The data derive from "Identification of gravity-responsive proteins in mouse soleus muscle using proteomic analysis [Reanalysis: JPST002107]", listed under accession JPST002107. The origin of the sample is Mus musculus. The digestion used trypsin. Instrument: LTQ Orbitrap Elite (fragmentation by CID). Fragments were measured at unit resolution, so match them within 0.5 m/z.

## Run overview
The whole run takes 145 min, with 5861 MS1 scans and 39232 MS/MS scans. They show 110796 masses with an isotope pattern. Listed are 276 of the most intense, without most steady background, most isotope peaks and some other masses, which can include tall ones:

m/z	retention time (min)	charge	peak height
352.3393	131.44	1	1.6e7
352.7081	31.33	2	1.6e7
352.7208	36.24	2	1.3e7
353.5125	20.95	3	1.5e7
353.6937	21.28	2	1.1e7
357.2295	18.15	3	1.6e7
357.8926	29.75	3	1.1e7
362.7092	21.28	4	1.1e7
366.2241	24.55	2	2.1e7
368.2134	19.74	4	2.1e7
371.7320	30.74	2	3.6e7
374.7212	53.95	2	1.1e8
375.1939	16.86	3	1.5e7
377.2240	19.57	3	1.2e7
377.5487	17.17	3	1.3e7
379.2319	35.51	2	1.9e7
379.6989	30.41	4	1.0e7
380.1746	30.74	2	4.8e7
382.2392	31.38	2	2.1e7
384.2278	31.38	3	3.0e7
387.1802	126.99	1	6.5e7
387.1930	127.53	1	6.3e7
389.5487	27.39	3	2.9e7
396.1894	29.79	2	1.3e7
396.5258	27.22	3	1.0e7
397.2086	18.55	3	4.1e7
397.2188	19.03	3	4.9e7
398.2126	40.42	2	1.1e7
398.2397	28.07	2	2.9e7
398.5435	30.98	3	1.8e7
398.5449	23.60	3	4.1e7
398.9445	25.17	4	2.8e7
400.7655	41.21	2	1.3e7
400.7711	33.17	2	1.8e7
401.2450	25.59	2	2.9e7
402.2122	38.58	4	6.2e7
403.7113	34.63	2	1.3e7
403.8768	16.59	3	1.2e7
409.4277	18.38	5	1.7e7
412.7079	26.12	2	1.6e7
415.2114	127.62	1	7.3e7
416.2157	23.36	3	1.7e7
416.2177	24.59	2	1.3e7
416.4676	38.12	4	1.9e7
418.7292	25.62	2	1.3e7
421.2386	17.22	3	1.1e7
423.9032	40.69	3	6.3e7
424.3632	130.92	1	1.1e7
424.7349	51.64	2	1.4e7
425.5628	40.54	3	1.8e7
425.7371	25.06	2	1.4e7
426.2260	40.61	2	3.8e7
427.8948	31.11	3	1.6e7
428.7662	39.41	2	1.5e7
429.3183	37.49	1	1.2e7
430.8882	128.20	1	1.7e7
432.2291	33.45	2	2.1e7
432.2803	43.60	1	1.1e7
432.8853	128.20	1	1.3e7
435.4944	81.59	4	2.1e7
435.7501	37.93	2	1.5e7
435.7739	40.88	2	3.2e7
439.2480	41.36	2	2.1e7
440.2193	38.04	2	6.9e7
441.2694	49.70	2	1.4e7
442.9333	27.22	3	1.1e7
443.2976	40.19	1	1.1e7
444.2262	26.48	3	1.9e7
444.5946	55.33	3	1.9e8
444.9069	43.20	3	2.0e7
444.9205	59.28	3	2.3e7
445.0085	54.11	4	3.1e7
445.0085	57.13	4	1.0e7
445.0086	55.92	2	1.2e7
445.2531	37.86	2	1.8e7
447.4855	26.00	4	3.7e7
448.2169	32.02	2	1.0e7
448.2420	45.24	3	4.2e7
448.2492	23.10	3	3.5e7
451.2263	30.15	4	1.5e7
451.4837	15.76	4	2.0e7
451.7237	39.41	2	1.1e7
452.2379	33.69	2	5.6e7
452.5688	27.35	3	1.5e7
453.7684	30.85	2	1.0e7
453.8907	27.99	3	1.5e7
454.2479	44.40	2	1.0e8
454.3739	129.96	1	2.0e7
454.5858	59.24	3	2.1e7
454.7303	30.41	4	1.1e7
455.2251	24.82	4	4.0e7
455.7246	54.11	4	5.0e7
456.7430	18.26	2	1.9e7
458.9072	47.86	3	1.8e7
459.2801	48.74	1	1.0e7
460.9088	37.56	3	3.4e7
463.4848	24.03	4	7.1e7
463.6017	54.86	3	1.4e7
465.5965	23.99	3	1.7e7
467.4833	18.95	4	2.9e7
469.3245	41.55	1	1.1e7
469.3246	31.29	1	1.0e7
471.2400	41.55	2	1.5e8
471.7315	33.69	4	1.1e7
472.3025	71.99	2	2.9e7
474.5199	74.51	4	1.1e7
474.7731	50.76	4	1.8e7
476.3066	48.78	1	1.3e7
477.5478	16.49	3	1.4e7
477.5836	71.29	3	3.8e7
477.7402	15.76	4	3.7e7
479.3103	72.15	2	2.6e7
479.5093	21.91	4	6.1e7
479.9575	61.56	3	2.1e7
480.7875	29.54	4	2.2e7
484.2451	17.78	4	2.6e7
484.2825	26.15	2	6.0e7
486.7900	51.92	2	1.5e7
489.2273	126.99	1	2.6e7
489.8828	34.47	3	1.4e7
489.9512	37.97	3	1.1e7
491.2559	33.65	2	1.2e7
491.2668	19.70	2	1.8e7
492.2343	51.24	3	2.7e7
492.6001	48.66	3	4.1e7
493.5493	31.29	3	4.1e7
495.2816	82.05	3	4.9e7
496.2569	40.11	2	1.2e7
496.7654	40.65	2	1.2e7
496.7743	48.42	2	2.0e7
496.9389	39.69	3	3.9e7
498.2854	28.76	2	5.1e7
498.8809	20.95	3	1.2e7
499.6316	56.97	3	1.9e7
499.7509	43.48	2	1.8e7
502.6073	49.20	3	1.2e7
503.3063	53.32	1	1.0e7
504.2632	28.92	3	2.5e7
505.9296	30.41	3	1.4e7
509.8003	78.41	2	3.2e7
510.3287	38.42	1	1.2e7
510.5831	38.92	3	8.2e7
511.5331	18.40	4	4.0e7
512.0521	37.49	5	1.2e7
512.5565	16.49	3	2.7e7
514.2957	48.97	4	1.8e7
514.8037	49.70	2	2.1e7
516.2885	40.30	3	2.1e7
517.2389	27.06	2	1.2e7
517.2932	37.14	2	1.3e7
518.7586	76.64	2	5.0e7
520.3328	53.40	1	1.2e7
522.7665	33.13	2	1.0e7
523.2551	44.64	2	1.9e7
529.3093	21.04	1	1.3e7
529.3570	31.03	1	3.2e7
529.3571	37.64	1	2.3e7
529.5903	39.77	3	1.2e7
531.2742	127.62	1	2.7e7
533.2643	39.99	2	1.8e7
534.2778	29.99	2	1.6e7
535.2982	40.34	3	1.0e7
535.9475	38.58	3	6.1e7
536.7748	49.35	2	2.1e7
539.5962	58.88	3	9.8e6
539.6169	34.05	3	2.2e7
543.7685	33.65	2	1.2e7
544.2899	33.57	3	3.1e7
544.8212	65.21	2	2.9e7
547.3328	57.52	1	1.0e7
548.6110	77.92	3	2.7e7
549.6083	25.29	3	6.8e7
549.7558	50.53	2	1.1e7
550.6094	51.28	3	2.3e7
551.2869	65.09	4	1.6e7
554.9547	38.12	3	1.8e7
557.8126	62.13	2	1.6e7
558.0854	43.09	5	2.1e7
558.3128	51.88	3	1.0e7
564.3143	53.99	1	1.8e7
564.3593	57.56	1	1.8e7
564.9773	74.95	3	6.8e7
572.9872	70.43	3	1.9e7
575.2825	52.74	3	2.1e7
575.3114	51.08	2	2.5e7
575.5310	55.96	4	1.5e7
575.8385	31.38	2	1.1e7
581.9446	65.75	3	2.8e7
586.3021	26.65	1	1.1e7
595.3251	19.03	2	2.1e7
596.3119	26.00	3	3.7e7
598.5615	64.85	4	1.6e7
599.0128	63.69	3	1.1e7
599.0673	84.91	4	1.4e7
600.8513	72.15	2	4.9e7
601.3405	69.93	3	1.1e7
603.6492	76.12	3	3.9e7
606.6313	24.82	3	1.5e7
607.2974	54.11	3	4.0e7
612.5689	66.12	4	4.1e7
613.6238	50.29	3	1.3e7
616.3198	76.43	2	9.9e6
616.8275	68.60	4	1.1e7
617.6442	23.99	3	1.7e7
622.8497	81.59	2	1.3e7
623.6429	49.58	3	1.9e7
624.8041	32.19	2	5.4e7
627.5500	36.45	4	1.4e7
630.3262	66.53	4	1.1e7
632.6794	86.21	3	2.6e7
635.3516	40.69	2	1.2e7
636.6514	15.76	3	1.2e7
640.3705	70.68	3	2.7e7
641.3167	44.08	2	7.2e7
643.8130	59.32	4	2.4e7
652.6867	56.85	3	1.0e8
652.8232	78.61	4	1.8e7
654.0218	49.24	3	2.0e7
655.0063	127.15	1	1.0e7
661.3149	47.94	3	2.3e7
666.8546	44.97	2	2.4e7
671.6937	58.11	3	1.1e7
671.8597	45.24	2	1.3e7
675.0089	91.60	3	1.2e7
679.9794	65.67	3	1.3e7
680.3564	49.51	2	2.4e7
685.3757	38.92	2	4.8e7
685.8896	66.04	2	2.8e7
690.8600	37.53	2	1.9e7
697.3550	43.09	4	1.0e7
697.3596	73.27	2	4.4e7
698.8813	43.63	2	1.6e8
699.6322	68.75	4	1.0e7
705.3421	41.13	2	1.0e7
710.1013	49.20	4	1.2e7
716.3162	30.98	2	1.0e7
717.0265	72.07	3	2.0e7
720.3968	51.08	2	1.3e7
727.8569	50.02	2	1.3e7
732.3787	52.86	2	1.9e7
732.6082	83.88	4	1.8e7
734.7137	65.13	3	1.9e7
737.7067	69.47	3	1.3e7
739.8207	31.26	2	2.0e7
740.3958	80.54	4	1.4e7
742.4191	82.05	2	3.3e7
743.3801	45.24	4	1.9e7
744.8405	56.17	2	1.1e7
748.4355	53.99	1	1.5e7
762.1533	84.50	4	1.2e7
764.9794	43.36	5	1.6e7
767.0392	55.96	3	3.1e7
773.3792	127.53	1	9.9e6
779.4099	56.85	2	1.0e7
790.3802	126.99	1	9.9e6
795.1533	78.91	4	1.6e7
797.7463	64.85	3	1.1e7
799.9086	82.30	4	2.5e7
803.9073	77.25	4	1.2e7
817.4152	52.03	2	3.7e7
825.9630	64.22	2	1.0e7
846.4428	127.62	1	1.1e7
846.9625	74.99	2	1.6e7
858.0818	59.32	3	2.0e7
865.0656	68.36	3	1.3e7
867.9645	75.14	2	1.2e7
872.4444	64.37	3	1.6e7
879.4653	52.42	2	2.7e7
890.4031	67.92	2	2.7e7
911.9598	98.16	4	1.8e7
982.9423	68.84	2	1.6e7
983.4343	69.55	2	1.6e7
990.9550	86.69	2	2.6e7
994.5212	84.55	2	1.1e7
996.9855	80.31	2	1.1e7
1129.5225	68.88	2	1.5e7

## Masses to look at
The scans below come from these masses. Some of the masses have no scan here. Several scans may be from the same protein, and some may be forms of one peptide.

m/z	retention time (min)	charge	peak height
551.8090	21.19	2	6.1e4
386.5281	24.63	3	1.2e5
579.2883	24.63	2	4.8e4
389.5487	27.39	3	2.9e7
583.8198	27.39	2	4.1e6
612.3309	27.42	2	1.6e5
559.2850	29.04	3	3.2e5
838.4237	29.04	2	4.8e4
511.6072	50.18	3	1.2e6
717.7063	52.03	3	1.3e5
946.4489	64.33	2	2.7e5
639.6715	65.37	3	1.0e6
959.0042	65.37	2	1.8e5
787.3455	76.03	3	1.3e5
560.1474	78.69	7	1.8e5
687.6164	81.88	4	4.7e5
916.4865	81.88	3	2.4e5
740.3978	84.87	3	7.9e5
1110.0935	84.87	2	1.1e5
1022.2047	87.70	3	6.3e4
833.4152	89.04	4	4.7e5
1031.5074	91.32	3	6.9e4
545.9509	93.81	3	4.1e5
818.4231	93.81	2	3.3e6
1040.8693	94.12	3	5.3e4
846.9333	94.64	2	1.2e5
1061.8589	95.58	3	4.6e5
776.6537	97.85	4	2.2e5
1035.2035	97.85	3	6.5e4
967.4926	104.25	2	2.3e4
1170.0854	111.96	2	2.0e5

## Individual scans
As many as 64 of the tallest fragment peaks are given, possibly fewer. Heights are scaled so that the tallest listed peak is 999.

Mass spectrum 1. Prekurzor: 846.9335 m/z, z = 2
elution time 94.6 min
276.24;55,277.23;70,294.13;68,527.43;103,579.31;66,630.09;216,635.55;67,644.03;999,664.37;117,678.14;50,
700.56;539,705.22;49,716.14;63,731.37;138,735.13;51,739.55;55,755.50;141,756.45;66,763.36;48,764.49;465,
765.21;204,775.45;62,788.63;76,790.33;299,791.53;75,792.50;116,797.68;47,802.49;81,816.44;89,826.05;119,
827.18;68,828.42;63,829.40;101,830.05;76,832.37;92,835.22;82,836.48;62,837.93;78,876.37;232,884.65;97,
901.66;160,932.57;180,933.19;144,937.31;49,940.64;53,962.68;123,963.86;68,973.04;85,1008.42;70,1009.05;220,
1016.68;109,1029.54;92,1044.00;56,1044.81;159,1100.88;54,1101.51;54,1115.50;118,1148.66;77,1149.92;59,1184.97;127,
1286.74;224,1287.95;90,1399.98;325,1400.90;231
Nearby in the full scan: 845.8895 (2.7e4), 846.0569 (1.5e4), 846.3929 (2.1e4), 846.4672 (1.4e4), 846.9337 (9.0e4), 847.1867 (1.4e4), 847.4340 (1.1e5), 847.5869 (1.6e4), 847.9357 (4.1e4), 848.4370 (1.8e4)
First choice: [+57.0215]-SADTLWGIQKELQF
Reliability: 70%
Next best: none
From: L-lactate dehydrogenase A chain (Ldha, P06151), if the peptide is right
Peak annotations:
276.24	y2-H2O+
277.23	y2-NH3+
294.13	y2+
527.43	b5-H2O+
644.03	b11++
664.37	y5+
700.56	b12++
731.37	b6+
739.55	y12++
764.49	b13++
788.63	b7+
792.50	y6+
837.93	precursor-H2O++
901.66	b8+
962.68	y8+
963.86	y8+ isotope
1029.54	b9+
1148.66	y9+
1286.74	b11+
1399.98	b12+
1400.90	b12+ isotope

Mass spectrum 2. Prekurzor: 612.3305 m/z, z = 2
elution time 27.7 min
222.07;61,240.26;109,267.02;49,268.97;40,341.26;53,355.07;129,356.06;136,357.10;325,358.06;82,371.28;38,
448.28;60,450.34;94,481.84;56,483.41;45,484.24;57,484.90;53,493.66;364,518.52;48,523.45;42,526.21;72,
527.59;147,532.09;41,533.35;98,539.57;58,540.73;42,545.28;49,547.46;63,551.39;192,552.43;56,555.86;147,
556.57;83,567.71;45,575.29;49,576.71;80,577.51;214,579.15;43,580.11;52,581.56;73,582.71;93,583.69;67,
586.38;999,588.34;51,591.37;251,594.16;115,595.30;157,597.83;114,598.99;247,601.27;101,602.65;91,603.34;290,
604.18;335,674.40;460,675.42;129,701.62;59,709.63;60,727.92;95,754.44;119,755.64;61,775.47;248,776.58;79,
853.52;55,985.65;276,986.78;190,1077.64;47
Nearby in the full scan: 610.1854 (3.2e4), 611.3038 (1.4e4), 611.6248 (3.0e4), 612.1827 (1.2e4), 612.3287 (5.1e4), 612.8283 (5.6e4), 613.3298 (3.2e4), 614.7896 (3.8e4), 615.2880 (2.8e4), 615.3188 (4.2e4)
First choice: IGAEVYH[+57.0215]HLK
Reliability: 20%
Next best: IGAEVYHH[+57.0215]LK (confidence 20%)
From: Beta-enolase (Eno3, P21550), if the peptide is right
Peak annotations (top candidate):
371.28	b4+
527.59	y8++
555.86	y9++
591.37	y4+
603.34	precursor-H2O++
604.18	precursor-NH3++
754.44	y5+
755.64	y5+ isotope
853.52	y6+
1077.64	b9+

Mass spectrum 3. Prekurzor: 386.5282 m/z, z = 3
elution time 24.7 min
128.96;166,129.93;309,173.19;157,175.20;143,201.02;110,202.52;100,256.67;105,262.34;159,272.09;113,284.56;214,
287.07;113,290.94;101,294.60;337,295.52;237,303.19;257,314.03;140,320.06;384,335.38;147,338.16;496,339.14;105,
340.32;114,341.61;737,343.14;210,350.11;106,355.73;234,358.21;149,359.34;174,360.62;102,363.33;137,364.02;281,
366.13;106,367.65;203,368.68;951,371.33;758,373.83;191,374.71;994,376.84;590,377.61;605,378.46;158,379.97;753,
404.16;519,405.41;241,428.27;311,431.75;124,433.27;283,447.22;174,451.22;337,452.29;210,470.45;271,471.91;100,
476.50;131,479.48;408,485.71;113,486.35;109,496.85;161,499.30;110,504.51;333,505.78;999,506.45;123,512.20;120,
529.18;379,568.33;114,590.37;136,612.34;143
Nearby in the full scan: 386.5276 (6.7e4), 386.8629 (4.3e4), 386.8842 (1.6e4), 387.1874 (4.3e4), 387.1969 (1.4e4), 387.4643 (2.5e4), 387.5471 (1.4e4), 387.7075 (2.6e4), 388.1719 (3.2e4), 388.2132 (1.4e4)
First choice: TVHTEWTQR
Reliability: 90%
Next best: EAGFYWRTK (confidence 5%)
Peak annotations (top candidate):
173.19	a2+
175.20	y1+
201.02	b2+
284.56	b5++
303.19	y2+
320.06	y7+++ or b3-H2O+
338.16	b3+
377.61	b6++
404.16	y3+
428.27	b7++
479.48	y7++
529.18	y8++
568.33	b5+
590.37	y4+

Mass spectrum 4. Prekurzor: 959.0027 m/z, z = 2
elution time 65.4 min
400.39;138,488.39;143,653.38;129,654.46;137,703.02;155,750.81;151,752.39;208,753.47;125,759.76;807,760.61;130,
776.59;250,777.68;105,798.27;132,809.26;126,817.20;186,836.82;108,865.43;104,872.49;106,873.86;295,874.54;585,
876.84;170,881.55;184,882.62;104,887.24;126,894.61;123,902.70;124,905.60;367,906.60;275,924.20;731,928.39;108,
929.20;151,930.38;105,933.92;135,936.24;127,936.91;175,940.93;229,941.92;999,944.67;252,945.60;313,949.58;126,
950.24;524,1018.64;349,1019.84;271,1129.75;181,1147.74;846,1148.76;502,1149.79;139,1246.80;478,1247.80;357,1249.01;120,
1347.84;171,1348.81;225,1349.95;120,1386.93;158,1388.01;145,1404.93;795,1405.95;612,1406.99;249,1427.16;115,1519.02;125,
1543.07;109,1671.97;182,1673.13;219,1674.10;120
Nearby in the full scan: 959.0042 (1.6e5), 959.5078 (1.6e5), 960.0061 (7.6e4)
First choice: AVNDLGTVEIEC[+57.0215]KLEVK
Reliability: 99%
Next best: none
From: Myosin-binding protein C, slow-type (Mybpc1, A0A571BEN1)
Peak annotations:
400.39	b4+
488.39	y4+
653.38	b7-H2O+
654.46	b7-NH3+
703.02	y12++
759.76	y13++
776.59	y6+
777.68	y6+ isotope
817.20	y14++
881.55	b9-H2O+
882.62	b9-H2O+ isotope
905.60	y7+
950.24	precursor-H2O++
1018.64	y8+
1129.75	y9-H2O+
1147.74	y9+
1148.76	y9+ isotope
1246.80	y10+
1247.80	y10+ isotope
1347.84	y11+
1404.93	y12+
1405.95	y12+ isotope
1671.97	b15+
1673.13	b15+ isotope

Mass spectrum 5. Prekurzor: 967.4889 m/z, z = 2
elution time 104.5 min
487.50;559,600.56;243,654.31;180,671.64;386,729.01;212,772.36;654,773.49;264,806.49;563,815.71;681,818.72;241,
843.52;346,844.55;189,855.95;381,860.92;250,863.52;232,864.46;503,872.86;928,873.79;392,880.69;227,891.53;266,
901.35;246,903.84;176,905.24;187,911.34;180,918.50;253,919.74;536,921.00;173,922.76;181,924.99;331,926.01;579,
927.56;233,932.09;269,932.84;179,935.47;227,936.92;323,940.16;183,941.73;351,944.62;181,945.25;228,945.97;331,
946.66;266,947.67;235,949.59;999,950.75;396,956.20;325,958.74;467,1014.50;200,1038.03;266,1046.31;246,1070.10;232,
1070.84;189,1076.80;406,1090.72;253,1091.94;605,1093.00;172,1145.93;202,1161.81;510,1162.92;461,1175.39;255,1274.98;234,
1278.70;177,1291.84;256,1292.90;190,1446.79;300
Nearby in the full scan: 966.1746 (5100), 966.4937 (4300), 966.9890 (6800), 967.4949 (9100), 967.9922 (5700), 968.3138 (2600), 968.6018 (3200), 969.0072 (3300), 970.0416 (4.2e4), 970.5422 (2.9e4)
First choice: [+43.0058]-M[+15.9949]DPLQEANGTFALNLLK
Reliability: 75%
Next best: [+43.0058]-MDP[+15.9949]LQEANGTFALNLLK (confidence 10%)
From: Serpin B6 (Serpinb6, Q60854)
Peak annotations (top candidate):
487.50	y4+
600.56	y5+
671.64	y6+
773.49	b6+
818.72	y7+
872.86	y16++
919.74	y8+
958.74	precursor-H2O++
1090.72	y10+
1161.81	y11+
1162.92	y11+ isotope

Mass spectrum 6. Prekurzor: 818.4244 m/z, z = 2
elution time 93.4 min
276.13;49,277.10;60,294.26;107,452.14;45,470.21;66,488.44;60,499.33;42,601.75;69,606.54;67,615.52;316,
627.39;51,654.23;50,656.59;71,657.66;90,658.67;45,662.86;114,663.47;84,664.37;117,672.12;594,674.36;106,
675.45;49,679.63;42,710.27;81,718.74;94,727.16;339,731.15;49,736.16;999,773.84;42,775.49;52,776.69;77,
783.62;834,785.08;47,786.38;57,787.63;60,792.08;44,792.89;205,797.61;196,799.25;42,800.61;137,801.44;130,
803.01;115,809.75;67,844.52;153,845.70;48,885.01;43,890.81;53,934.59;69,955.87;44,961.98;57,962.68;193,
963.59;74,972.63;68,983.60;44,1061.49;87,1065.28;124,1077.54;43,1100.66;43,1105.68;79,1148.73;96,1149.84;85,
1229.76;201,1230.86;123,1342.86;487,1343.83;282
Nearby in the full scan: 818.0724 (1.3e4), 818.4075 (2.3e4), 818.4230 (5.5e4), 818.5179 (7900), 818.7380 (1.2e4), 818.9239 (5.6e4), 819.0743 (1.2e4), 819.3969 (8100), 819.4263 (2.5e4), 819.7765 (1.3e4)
First choice: SADTLWGIQKELQF
Reliability: 99%
Next best: none
From: L-lactate dehydrogenase A chain (Ldha, P06151)
Peak annotations:
294.26	y2+
488.44	b5+
615.52	b11++
664.37	y5+
672.12	b12++
674.36	b6+
675.45	b6+ isotope
727.16	b13-H2O++
736.16	b13++
775.49	y6-NH3+
844.52	b8+
845.70	b8+ isotope
962.68	y8+
963.59	y8+ isotope
972.63	b9+
1100.66	b10+
1148.73	y9+
1149.84	y9+ isotope
1229.76	b11+
1230.86	b11+ isotope
1342.86	b12+
1343.83	b12+ isotope

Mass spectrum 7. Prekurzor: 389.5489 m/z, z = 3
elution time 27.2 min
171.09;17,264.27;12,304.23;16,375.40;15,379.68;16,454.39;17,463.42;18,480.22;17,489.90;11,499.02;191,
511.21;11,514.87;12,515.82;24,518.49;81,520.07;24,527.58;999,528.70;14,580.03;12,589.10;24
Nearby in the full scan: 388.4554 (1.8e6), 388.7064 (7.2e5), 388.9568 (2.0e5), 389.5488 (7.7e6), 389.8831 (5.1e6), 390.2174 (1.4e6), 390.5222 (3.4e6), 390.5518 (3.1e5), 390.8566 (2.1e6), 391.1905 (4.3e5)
First choice: IGAEVYHHLK
Reliability: 99%
Next best: none
From: Beta-enolase (Eno3, P21550)
Peak annotations:
499.02	y8++
518.49	y9-H2O++
527.58	y9++

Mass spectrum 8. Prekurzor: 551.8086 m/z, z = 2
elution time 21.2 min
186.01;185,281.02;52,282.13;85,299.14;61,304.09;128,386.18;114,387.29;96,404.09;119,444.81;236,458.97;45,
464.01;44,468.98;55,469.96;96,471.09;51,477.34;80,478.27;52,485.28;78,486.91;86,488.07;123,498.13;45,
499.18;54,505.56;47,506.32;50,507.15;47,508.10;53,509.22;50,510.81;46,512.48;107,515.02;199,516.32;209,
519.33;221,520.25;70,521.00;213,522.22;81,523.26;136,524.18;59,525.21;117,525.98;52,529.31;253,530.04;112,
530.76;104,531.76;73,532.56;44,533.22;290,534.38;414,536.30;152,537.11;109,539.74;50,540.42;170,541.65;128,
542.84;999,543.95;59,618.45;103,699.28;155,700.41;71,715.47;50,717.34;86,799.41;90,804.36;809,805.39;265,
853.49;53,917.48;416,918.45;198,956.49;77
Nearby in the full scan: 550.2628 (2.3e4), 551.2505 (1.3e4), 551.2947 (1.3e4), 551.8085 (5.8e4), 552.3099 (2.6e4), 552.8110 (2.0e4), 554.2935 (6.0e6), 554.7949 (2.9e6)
First choice: K[+57.0215]LSVVDQEK
Reliability: 65%
Next best: [+57.0215]-KLSVVDQEK (confidence 25%)
From: Beta-enolase (Eno3, P21550)
Peak annotations (top candidate):
281.02	b2-H2O+
282.13	b2-NH3+
299.14	b2+
386.18	b3+
404.09	y3+
485.28	b4+
519.33	y4+
520.25	y4+ isotope
542.84	precursor-H2O++
618.45	y5+
699.28	b6+
717.34	y6+
804.36	y7+
805.39	y7+ isotope
917.48	y8+
918.45	y8+ isotope
956.49	b8+

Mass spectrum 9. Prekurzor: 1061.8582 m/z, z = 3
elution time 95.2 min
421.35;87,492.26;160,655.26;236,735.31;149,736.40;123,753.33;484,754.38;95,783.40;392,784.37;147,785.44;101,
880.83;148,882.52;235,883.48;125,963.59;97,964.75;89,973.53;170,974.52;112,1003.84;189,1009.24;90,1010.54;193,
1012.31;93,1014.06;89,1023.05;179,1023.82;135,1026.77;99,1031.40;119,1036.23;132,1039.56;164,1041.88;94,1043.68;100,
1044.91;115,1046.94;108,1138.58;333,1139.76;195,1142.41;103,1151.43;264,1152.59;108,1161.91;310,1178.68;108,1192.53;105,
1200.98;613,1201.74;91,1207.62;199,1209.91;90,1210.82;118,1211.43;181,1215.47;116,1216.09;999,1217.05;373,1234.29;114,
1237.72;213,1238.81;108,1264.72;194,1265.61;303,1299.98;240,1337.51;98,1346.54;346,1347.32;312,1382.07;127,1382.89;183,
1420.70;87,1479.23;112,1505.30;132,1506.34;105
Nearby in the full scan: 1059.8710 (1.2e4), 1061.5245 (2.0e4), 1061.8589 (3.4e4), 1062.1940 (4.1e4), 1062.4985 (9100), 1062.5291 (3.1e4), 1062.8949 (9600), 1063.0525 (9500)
First choice: THTQDAVPLTLGQEFSGYVQQVQYAM[+15.9949]VR with an M+1 precursor
Reliability: 35%
Next best: THTQDAVPLTLGQEFSGYVQ[+0.9840]QVQYAM[+15.9949]VR (confidence 30%); THTQDAVPLTLGQ[+0.9840]EFSGYVQQVQYAM[+15.9949]VR (confidence 15%)
From: Fumarate hydratase, mitochondrial (Fh, P97807)
Peak annotations (top candidate):
421.35	y3+
492.26	y4+
655.26	y5+
735.31	b7-H2O+
753.33	b7+
754.38	b7+ isotope
783.40	y6+
784.37	y6+ isotope
882.52	y7+
883.48	y7+ isotope
963.59	b9+
973.53	b18++
1010.54	y8+
1014.06	b19-H2O++
1023.05	b19++
1138.58	y9+
1139.76	y9+ isotope
1200.98	b22++
1216.09	y21++
1237.72	y10+
1238.81	y10+ isotope
1264.72	b23++
1265.61	y22++
1346.54	b24++

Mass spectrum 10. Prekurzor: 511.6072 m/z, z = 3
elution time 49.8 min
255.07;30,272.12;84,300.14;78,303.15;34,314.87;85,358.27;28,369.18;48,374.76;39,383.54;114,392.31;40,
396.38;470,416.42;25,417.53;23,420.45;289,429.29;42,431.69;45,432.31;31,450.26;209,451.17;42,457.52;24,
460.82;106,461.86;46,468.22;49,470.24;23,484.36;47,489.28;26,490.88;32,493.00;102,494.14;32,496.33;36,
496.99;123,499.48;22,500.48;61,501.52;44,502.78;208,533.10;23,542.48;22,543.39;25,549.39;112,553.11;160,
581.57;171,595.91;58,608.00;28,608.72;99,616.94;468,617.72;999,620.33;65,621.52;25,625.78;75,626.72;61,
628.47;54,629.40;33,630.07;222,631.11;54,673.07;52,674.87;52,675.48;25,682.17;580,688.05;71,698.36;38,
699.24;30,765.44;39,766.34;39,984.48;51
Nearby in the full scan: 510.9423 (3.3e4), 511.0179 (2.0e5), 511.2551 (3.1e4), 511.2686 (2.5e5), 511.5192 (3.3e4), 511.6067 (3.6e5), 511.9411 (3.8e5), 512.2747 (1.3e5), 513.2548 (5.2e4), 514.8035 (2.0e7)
First choice: [+57.0215]-IEEALGDKAVFAGR
Reliability: 80%
Next best: none
From: Beta-enolase (Eno3, P21550), if the peptide is right
Peak annotations:
272.12	a2+
300.14	b2+
303.15	y3+
374.76	y7++
429.29	b3+
450.26	y4+
451.17	y4+ isotope
460.82	y9++
493.00	b9++
549.39	y5+
553.11	y11++
617.72	y12++
620.33	y6+
621.52	y6+ isotope
682.17	y13++
984.48	b9+

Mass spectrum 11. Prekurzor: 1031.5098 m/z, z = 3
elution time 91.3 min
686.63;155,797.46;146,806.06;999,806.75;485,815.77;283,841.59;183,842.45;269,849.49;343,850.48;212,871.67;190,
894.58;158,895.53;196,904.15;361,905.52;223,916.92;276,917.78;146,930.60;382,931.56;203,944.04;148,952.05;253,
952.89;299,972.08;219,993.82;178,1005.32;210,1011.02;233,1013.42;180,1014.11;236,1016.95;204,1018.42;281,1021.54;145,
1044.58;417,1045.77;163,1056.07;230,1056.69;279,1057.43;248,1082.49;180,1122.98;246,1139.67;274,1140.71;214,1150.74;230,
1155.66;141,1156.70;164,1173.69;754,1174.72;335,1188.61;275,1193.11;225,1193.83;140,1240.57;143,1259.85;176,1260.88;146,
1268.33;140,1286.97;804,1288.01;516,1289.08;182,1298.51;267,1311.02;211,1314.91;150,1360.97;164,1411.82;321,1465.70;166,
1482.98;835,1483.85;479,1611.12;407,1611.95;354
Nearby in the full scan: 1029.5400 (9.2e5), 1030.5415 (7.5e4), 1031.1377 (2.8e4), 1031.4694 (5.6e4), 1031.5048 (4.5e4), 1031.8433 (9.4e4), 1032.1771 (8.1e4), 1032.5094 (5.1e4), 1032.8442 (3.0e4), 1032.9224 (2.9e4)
First choice: YGKDATNVGDEGGFAPNILENN[+0.9840]EALELLK
Reliability: 60%
Next best: YGKDATNVGDEGGFAPNILEN[+0.9840]NEALELLK (confidence 35%)
From: Beta-enolase (Eno3, P21550)
Peak annotations (top candidate):
686.63	y6+
806.06	y14++
815.77	y7+
841.59	y15++
849.49	b8+
850.48	b8+ isotope
904.15	b18++
930.60	y8+
931.56	y8+ isotope
1021.54	b10+
1044.58	y9+
1045.77	y9+ isotope
1082.49	b21++
1122.98	y21++
1139.67	b22++
1150.74	b11+
1156.70	y10-NH3+
1173.69	y10+
1174.72	y10+ isotope
1286.97	y11+
1288.01	y11+ isotope
1360.97	b26++
1411.82	b14+
1482.98	b15+
1483.85	b15+ isotope
1611.12	y14+
1611.95	y14+ isotope

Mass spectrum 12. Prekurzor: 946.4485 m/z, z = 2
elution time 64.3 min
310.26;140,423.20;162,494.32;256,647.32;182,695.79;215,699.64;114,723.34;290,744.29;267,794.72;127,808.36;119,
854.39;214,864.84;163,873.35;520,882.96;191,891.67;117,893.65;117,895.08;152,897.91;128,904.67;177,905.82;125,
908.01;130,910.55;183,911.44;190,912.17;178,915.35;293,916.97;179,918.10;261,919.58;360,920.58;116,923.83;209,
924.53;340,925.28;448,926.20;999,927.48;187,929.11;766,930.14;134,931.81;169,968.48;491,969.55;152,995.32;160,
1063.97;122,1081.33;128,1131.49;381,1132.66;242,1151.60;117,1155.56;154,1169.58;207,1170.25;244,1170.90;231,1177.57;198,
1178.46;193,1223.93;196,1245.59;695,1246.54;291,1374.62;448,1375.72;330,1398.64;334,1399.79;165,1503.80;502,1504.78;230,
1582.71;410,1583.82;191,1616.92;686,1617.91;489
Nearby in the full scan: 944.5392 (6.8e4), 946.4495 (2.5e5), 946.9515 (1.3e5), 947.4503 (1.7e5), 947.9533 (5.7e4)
First choice: FKLEENYNMNDALYK
Reliability: 99%
Next best: none
From: Serpin B6 (Serpinb6, Q60854)
Peak annotations:
310.26	y2+
423.20	y3+
494.32	y4+
647.32	b5+
723.34	y6+
744.29	b6-NH3+
854.39	y7+
873.35	y14++ or b14++
924.53	b7+
968.48	y8+
969.55	y8+ isotope
1131.49	y9+
1132.66	y9+ isotope
1151.60	b9-H2O+
1169.58	b9+
1245.59	y10+
1246.54	y10+ isotope
1374.62	y11+
1375.72	y11+ isotope
1398.64	b11+
1399.79	b11+ isotope
1503.80	y12+
1504.78	y12+ isotope
1582.71	b13+
1583.82	b13+ isotope
1616.92	y13+
1617.91	y13+ isotope

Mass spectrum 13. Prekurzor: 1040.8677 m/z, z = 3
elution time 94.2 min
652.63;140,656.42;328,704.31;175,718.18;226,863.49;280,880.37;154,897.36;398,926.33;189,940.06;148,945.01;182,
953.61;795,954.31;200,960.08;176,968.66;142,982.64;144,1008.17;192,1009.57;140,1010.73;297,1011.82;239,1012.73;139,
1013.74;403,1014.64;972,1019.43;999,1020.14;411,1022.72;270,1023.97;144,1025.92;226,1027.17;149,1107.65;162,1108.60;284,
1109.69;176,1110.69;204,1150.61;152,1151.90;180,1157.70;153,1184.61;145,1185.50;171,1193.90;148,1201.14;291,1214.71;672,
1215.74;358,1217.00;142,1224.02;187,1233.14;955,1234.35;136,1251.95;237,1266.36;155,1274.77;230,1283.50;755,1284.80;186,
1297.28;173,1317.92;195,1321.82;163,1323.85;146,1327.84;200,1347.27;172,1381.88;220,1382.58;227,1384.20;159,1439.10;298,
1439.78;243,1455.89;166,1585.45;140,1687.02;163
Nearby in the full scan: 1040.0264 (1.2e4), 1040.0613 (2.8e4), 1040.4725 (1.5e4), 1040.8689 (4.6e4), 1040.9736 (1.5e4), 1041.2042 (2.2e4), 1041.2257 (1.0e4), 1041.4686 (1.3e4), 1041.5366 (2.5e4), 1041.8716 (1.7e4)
First choice: LEALKTPGTWSHITEQ[+0.9840]IGM[+15.9949]FSFTGLNPK
Reliability: 45%
Next best: LEALKTPGTWSHITEQIGM[+15.9949]FSFTGLNPK with an M+1 precursor (confidence 30%)
From: Aspartate aminotransferase, cytoplasmic (Got1, P05201), if the peptide is right
Peak annotations (top candidate):
656.42	b6+
718.18	b13++
863.49	y8+
897.36	b16++
954.31	b17++
982.64	b18++
1010.73	y9+
1011.82	y9+ isotope
1157.70	y10+
1184.61	b11+ or y21++
1214.71	y11+
1215.74	y11+ isotope
1233.14	y22++
1283.50	y23++
1297.28	b23++
1321.82	b12+
1327.84	y12+
1382.58	b25++
1687.02	y15+

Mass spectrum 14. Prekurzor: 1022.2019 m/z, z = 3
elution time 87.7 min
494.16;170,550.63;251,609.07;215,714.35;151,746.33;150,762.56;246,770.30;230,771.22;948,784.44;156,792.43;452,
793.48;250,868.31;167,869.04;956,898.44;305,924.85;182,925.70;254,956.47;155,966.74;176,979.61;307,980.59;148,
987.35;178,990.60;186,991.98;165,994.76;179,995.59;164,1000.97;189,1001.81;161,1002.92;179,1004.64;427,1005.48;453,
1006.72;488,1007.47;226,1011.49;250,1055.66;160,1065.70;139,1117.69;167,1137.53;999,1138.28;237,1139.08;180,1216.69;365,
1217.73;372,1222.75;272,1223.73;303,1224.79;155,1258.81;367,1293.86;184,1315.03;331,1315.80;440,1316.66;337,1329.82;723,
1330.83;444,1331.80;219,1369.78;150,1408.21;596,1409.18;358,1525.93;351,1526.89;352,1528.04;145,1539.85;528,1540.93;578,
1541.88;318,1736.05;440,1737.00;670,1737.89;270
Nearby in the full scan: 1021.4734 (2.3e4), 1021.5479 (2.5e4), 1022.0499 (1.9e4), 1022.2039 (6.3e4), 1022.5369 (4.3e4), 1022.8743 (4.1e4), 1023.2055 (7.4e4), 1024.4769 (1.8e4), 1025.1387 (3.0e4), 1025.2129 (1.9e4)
First choice: HIADLAGNPDLVLPVPAFNVINGGSH[+57.0215]AGNK
Reliability: 60%
Next best: HIADLAGNPDLVLPVPAFNVINGGSHAGNK[+57.0215] (confidence 5%)
From: Beta-enolase (Eno3, P21550), if the peptide is right
Peak annotations (top candidate):
609.07	b12++
770.30	y15++
784.44	y8+
792.43	b8+
793.48	b8+ isotope
898.44	y9+
1004.64	b10+
1011.49	y10+
1117.69	b11+
1137.53	y22++
1216.69	b12+
1222.75	y24++
1315.03	y26++
1329.82	b13+
1330.83	b13+ isotope
1408.21	y28++
1525.93	b15+
1526.89	b15+ isotope
1539.85	y15+
1540.93	y15+ isotope
1736.05	y17+

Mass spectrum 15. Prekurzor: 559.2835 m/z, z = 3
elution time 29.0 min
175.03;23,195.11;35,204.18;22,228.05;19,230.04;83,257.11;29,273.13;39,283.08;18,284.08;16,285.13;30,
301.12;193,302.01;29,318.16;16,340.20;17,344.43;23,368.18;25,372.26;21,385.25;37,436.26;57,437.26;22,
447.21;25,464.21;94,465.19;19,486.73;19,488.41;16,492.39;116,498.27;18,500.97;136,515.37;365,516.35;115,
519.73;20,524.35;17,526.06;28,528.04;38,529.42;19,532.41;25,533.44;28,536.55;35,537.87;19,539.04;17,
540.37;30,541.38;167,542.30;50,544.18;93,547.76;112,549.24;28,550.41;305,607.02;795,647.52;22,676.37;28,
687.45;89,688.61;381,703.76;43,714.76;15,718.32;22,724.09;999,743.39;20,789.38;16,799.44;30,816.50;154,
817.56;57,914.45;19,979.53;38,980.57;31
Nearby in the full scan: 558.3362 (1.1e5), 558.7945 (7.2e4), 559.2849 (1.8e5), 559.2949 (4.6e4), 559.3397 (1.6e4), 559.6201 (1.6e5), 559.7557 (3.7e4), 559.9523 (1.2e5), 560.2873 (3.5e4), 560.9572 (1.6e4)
First choice: TQAYPDQK[+57.0215]PGTSGLR
Reliability: 70%
Next best: none
From: Phosphoglucomutase-1 (Pgm1, Q9D0F9), if the peptide is right
Peak annotations:
175.03	y1+
230.04	b2+
273.13	a3+
301.12	b3+
344.43	y7++
447.21	b4-NH3+
464.21	b4+
465.19	b4+ isotope
500.97	y9++
515.37	y5-H2O+
516.35	y5-H2O+ isotope
533.44	y5+
544.18	b5-NH3+ or b9++
607.02	y11++
676.37	b6+
687.45	y7+
688.61	y12++
724.09	y13++

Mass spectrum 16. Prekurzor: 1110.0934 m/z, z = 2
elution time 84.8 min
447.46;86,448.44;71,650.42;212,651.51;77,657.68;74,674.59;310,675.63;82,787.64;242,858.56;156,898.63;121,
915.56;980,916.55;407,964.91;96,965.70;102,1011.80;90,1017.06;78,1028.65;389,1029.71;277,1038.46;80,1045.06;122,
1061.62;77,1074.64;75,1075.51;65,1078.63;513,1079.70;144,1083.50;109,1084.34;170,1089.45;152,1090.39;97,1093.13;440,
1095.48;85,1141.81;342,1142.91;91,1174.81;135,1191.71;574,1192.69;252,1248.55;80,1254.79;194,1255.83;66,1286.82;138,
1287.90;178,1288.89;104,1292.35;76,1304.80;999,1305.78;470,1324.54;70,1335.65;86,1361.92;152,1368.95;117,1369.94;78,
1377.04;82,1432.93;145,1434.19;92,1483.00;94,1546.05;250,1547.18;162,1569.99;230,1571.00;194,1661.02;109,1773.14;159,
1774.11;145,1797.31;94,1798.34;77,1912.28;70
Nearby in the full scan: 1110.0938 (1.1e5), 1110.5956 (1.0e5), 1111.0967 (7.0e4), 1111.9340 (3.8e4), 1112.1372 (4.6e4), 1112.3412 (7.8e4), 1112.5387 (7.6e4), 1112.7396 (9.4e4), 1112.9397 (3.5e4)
First choice: GHLDNISNNLLIGAINIENGK
Reliability: 99%
Next best: none
From: Aconitate hydratase, mitochondrial (Aco2, Q99KI0)
Peak annotations:
447.46	y4+
650.42	b6+
651.51	b6+ isotope
674.59	y6+
675.63	y6+ isotope
787.64	y7+
858.56	y8+
898.63	y9-NH3+
915.56	y9+
916.55	y9+ isotope
965.70	b9+
1028.65	y10+
1029.71	y10+ isotope
1061.62	b10-NH3+
1078.63	b10+
1079.70	b10+ isotope
1141.81	y11+
1142.91	y11+ isotope
1191.71	b11+
1192.69	b11+ isotope
1254.79	y12+
1255.83	y12+ isotope
1286.82	b12-H2O+
1304.80	b12+
1305.78	b12+ isotope
1361.92	b13+
1368.95	y13+
1369.94	y13+ isotope
1432.93	b14+
1483.00	y14+
1546.05	b15+
1547.18	b15+ isotope
1569.99	y15+
1571.00	y15+ isotope
1773.14	b17+
1774.11	b17+ isotope
1912.28	y18+

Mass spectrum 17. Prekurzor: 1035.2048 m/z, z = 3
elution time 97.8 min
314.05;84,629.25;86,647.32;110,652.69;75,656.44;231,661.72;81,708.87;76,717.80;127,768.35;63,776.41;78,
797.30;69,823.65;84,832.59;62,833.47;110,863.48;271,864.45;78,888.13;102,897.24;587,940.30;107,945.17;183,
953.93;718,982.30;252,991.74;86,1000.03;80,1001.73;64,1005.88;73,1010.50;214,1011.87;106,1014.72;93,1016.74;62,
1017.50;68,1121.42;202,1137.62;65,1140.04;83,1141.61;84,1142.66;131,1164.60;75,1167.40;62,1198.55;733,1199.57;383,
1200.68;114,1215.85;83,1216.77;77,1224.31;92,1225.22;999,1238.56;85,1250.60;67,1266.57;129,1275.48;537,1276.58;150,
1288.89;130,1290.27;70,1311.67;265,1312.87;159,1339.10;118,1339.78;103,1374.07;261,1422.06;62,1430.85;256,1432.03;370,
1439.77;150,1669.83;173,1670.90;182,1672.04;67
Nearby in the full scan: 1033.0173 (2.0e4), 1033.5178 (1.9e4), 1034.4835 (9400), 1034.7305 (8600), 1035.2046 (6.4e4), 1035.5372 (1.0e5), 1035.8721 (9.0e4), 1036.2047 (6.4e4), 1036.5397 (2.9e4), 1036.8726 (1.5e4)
First choice: LEALKTPGTWSHITEQIGMFSFTGLNPK
Reliability: 99%
Next best: none
From: Aspartate aminotransferase, cytoplasmic (Got1, P05201)
Peak annotations:
314.05	b3+
629.25	y6+
656.44	b6+
717.80	b13++
768.35	b14++
776.41	y7+
863.48	y8+
864.45	y8+ isotope
888.13	b16-H2O++
897.24	b16++
953.93	b17++
982.30	b18++
1010.50	y9+
1121.42	b20++
1141.61	y10+
1164.60	b21++
1198.55	y11+
1199.57	y11+ isotope
1215.85	y22-H2O++
1238.56	b22++
1275.48	y23++
1288.89	b23++
1311.67	y12+
1312.87	y12+ isotope
1339.10	y24++
1374.07	b25++
1430.85	b26++
1439.77	y13+
1669.83	y15+
1670.90	y15+ isotope

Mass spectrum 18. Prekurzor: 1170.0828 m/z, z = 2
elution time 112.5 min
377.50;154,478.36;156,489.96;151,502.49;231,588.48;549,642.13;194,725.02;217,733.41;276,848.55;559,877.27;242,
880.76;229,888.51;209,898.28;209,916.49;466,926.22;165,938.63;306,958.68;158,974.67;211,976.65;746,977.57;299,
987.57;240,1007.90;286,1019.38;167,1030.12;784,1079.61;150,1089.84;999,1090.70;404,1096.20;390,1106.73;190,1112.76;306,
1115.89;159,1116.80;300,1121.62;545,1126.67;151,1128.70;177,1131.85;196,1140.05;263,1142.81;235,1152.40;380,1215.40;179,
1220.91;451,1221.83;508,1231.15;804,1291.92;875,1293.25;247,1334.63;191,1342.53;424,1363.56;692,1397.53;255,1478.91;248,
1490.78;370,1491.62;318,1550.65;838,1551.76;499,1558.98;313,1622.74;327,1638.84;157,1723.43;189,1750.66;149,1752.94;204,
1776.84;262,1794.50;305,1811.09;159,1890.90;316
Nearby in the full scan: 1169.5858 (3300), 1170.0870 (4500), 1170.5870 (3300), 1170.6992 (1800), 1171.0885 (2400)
First choice: VAMQDATAQMAMLQFISSGLPK with an M+1 precursor
Reliability: 45%
Next best: VAMQDATAQ[+0.9840]MAMLQFISSGLPK (confidence 35%)
From: Aconitate hydratase, mitochondrial (Aco2, Q99KI0), if the peptide is right
Peak annotations (top candidate):
588.48	y6+
848.55	y8+
888.51	a9+
916.49	b9+
958.68	y9-H2O+
976.65	y9+
977.57	y9+ isotope
1019.38	y19++ or a10+
1089.84	y10+
1090.70	y10+ isotope
1220.91	y11+
1291.92	y12+
1334.63	a13+
1490.78	b14+
1491.62	b14+ isotope
1550.65	y14+
1551.76	y14+ isotope

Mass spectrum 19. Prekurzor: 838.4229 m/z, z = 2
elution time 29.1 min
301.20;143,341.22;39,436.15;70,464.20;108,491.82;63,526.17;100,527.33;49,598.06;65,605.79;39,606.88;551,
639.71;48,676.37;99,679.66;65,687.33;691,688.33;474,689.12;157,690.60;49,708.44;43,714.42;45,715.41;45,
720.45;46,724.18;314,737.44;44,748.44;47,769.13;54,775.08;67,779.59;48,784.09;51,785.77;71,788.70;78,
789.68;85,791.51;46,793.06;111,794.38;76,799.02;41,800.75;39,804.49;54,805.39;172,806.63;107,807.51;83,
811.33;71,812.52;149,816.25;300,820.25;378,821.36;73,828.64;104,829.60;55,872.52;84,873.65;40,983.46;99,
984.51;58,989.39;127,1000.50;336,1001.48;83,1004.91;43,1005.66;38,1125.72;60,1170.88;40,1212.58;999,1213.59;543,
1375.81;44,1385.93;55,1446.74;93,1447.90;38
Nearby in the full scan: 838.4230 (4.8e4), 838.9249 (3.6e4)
First choice: TQAYPDQK[+57.0215]PGTSGLR
Reliability: 40%
Next best: none
From: Phosphoglucomutase-1 (Pgm1, Q9D0F9), if the peptide is right
Peak annotations:
301.20	b3+
436.15	a4+
464.20	b4+
606.88	y11++
676.37	b6+
687.33	y7+
724.18	y13++
804.49	b7+
872.52	y8+
873.65	y8+ isotope
983.46	y9-NH3+
984.51	y9-NH3+ isotope
989.39	b8+
1000.50	y9+
1001.48	y9+ isotope
1212.58	y11+
1213.59	y11+ isotope
1375.81	y12+
1446.74	y13+
1447.90	y13+ isotope

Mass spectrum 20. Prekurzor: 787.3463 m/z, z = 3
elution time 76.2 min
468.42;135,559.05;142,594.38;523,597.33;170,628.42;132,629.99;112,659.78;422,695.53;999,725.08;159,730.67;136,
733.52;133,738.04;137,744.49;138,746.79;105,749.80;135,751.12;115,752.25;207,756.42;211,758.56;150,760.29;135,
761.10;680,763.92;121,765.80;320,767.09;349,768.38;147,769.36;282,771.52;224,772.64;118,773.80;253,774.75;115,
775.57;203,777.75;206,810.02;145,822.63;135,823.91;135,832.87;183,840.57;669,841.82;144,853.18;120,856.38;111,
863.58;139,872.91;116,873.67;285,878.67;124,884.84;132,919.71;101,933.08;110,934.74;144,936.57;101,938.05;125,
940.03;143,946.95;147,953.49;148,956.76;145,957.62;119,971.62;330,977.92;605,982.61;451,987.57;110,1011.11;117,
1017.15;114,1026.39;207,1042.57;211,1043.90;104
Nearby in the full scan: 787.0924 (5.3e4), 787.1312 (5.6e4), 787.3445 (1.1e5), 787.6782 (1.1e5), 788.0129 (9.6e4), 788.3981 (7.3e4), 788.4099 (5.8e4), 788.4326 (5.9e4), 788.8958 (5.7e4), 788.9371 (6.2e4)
First choice: [+57.0215]-ASSHSTDLMEAMAMGSVEASYK
Reliability: 35%
Next best: ASSH[+57.0215]STDLMEAMAMGSVEASYK (confidence 25%); ASSHSTD[+57.0215]LMEAMAMGSVEASYK (confidence 5%)
From: Isoform M1 of Pyruvate kinase PKM (Pkm, P52480-2), if the peptide is right
Peak annotations (top candidate):
468.42	y4+
559.05	b10++
594.38	b11++
597.33	y5+
628.42	b6+
659.78	b12++
695.53	b13++
761.10	b14++
832.87	b16++
840.57	y8+
856.38	b8+
946.95	b18++
971.62	y9+
982.61	b19++
987.57	b9+
1042.57	y10+

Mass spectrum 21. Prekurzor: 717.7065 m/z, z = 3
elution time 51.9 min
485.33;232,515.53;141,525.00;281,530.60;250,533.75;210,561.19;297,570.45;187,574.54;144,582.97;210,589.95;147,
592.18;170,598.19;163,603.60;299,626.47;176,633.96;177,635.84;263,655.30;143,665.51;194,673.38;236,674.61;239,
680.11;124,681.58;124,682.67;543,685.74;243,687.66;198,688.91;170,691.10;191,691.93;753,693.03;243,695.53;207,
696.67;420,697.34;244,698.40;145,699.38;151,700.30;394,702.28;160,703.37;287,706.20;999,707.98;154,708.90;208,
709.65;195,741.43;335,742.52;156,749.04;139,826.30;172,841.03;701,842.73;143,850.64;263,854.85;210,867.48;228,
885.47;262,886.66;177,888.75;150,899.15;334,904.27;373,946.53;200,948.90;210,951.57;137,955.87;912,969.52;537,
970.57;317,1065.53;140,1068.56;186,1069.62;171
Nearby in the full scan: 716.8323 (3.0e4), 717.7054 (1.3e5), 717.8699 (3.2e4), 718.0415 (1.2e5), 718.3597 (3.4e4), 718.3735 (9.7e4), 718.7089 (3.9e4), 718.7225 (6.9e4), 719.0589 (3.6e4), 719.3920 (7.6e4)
First choice: no peptide assigned

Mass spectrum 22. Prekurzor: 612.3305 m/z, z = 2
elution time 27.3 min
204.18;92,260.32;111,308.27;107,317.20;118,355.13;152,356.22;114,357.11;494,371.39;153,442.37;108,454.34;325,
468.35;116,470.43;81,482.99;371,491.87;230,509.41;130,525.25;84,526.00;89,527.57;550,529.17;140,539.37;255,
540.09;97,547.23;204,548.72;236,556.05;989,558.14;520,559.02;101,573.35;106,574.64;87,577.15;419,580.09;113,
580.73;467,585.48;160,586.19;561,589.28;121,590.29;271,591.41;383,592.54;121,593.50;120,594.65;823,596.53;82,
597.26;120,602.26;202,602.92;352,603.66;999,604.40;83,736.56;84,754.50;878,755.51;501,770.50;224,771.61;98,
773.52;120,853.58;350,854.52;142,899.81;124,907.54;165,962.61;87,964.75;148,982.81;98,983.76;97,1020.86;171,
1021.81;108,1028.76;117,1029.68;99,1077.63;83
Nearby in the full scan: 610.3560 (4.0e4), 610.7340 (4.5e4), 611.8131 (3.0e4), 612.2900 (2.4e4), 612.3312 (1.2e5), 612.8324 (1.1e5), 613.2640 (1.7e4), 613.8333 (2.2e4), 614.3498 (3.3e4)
First choice: IGAEVYHH[+57.0215]LK
Reliability: 70%
Next best: none
From: Beta-enolase (Eno3, P21550), if the peptide is right
Peak annotations:
260.32	y2+
371.39	b4+
442.37	a5+
454.34	y3+
470.43	b5+
482.99	b8++ or y7-H2O++
491.87	y7++
527.57	y8++
556.05	y9++
573.35	y4-H2O+
591.41	y4+
592.54	y4+ isotope
603.66	precursor-H2O++
754.50	y5+
755.51	y5+ isotope
770.50	b7+
771.61	b7+ isotope
853.58	y6+
854.52	y6+ isotope
1077.63	b9+

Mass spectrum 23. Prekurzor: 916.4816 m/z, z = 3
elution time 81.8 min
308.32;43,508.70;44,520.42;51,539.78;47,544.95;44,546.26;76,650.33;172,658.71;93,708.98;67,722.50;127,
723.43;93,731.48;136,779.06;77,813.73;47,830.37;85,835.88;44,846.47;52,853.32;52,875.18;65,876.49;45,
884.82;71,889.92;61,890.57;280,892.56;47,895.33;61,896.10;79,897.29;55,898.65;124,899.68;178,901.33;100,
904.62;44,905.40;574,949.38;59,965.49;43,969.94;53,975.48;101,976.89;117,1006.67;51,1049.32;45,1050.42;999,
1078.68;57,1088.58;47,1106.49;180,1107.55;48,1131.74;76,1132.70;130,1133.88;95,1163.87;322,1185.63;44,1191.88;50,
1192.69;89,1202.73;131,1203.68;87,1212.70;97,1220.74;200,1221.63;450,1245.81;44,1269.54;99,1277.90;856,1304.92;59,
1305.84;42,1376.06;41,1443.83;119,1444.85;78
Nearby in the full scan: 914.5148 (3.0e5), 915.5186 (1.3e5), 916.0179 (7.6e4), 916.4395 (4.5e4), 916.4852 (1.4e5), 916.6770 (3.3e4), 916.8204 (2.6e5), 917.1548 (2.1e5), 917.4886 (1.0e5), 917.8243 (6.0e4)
Against scan 16, this peptide measures about 528.25 Da heavier. Recurring here: scan 16's b6+, b9+, b10+ and b12+. Moved by the same mass: that scan's y4+ to 975.48 (y9+ here), y6+ to 1202.73 (y11+ here), y9+ to 1443.83 (y14+ here).
First choice: GHLDNISNNLLIGAINIEN[+0.9840]GKANSVR
Reliability: 90%
Next best: none
From: Aconitate hydratase, mitochondrial (Aco2, Q99KI0)
Peak annotations:
308.32	b3+
539.78	b10++
544.95	y10++
546.26	y5+
650.33	b6+
658.71	y12++
722.50	y14++
731.48	y7+
779.06	y15++
830.37	b16++
846.47	y8+
949.38	y18++
965.49	b9+
975.48	y9+
1078.68	b10+
1088.58	y10+
1106.49	y21++
1202.73	y11+
1203.68	y11+ isotope
1220.74	y23++
1304.92	b12+
1305.84	b12+ isotope
1443.83	y14+
1444.85	y14+ isotope

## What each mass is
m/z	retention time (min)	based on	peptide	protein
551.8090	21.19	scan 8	K[+57.0215]LSVVDQEK (site uncertain)	Eno3
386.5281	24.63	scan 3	TVHTEWTQR	-
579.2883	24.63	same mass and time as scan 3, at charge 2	TVHTEWTQR	-
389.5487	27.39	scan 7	IGAEVYHHLK	Eno3
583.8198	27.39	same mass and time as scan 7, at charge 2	IGAEVYHHLK	Eno3
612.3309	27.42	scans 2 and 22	IGAEVYHH[+57.0215]LK (uncertain)	Eno3, if the peptide is right
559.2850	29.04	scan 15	TQAYPDQK[+57.0215]PGTSGLR (uncertain)	Pgm1, if the peptide is right
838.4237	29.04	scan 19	TQAYPDQK[+57.0215]PGTSGLR (only a guess)	Pgm1, if the peptide is right
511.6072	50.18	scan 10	[+57.0215]-IEEALGDKAVFAGR (uncertain)	Eno3, if the peptide is right
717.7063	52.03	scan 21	unknown	-
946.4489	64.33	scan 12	FKLEENYNMNDALYK	Serpinb6
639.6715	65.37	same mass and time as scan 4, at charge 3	AVNDLGTVEIEC[+57.0215]KLEVK	Mybpc1
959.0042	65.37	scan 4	AVNDLGTVEIEC[+57.0215]KLEVK	Mybpc1
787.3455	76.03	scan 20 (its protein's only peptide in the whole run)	[+57.0215]-ASSHSTDLMEAMAMGSVEASYK (only a guess)	Pkm, if the peptide is right (rests on one peptide)
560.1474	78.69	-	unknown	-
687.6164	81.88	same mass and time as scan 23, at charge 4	GHLDNISNNLLIGAINIEN[+0.9840]GKANSVR	Aco2
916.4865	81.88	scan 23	GHLDNISNNLLIGAINIEN[+0.9840]GKANSVR	Aco2
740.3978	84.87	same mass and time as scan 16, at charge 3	GHLDNISNNLLIGAINIENGK	Aco2
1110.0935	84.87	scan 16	GHLDNISNNLLIGAINIENGK	Aco2
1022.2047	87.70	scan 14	HIADLAGNPDLVLPVPAFNVINGGSH[+57.0215]AGNK (uncertain)	Eno3, if the peptide is right
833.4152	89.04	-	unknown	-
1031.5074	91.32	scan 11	YGKDATNVGDEGGFAPNILENN[+0.9840]EALELLK (site uncertain)	Eno3
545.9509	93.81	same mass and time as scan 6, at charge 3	SADTLWGIQKELQF	Ldha
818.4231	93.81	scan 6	SADTLWGIQKELQF	Ldha
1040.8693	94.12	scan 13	LEALKTPGTWSHITEQ[+0.9840]IGM[+15.9949]FSFTGLNPK (only a guess)	Got1, if the peptide is right
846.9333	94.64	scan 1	[+57.0215]-SADTLWGIQKELQF (uncertain)	Ldha, if the peptide is right
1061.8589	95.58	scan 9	THTQDAVPLTLGQEFSGYVQQVQYAM[+15.9949]VR with an M+1 precursor (modification uncertain)	Fh
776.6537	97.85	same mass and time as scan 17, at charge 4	LEALKTPGTWSHITEQIGMFSFTGLNPK	Got1
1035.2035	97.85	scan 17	LEALKTPGTWSHITEQIGMFSFTGLNPK	Got1
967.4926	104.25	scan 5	[+43.0058]-M[+15.9949]DPLQEANGTFALNLLK (site uncertain)	Serpinb6
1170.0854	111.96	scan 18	VAMQDATAQMAMLQFISSGLPK with an M+1 precursor (only a guess)	Aco2, if the peptide is right

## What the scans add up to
- Scans 5 and 12: 2 peptides of Serpin B6 (Serpinb6, Q60854). These scans cover residues 1-17 and 276-290 of its 378 residues.
- Scans 7, 8 and 11: 3 peptides of Beta-enolase (Eno3, P21550). These scans cover residues 81-89, 184-193 and 200-228 of its 434 residues. Scans 2, 10, 14 and 22 may belong here too.
- Scans 16 and 23: 2 peptides of Aconitate hydratase, mitochondrial (Aco2, Q99KI0). These scans cover residues 608-633 of its 780 residues. Scan 18 may belong here too.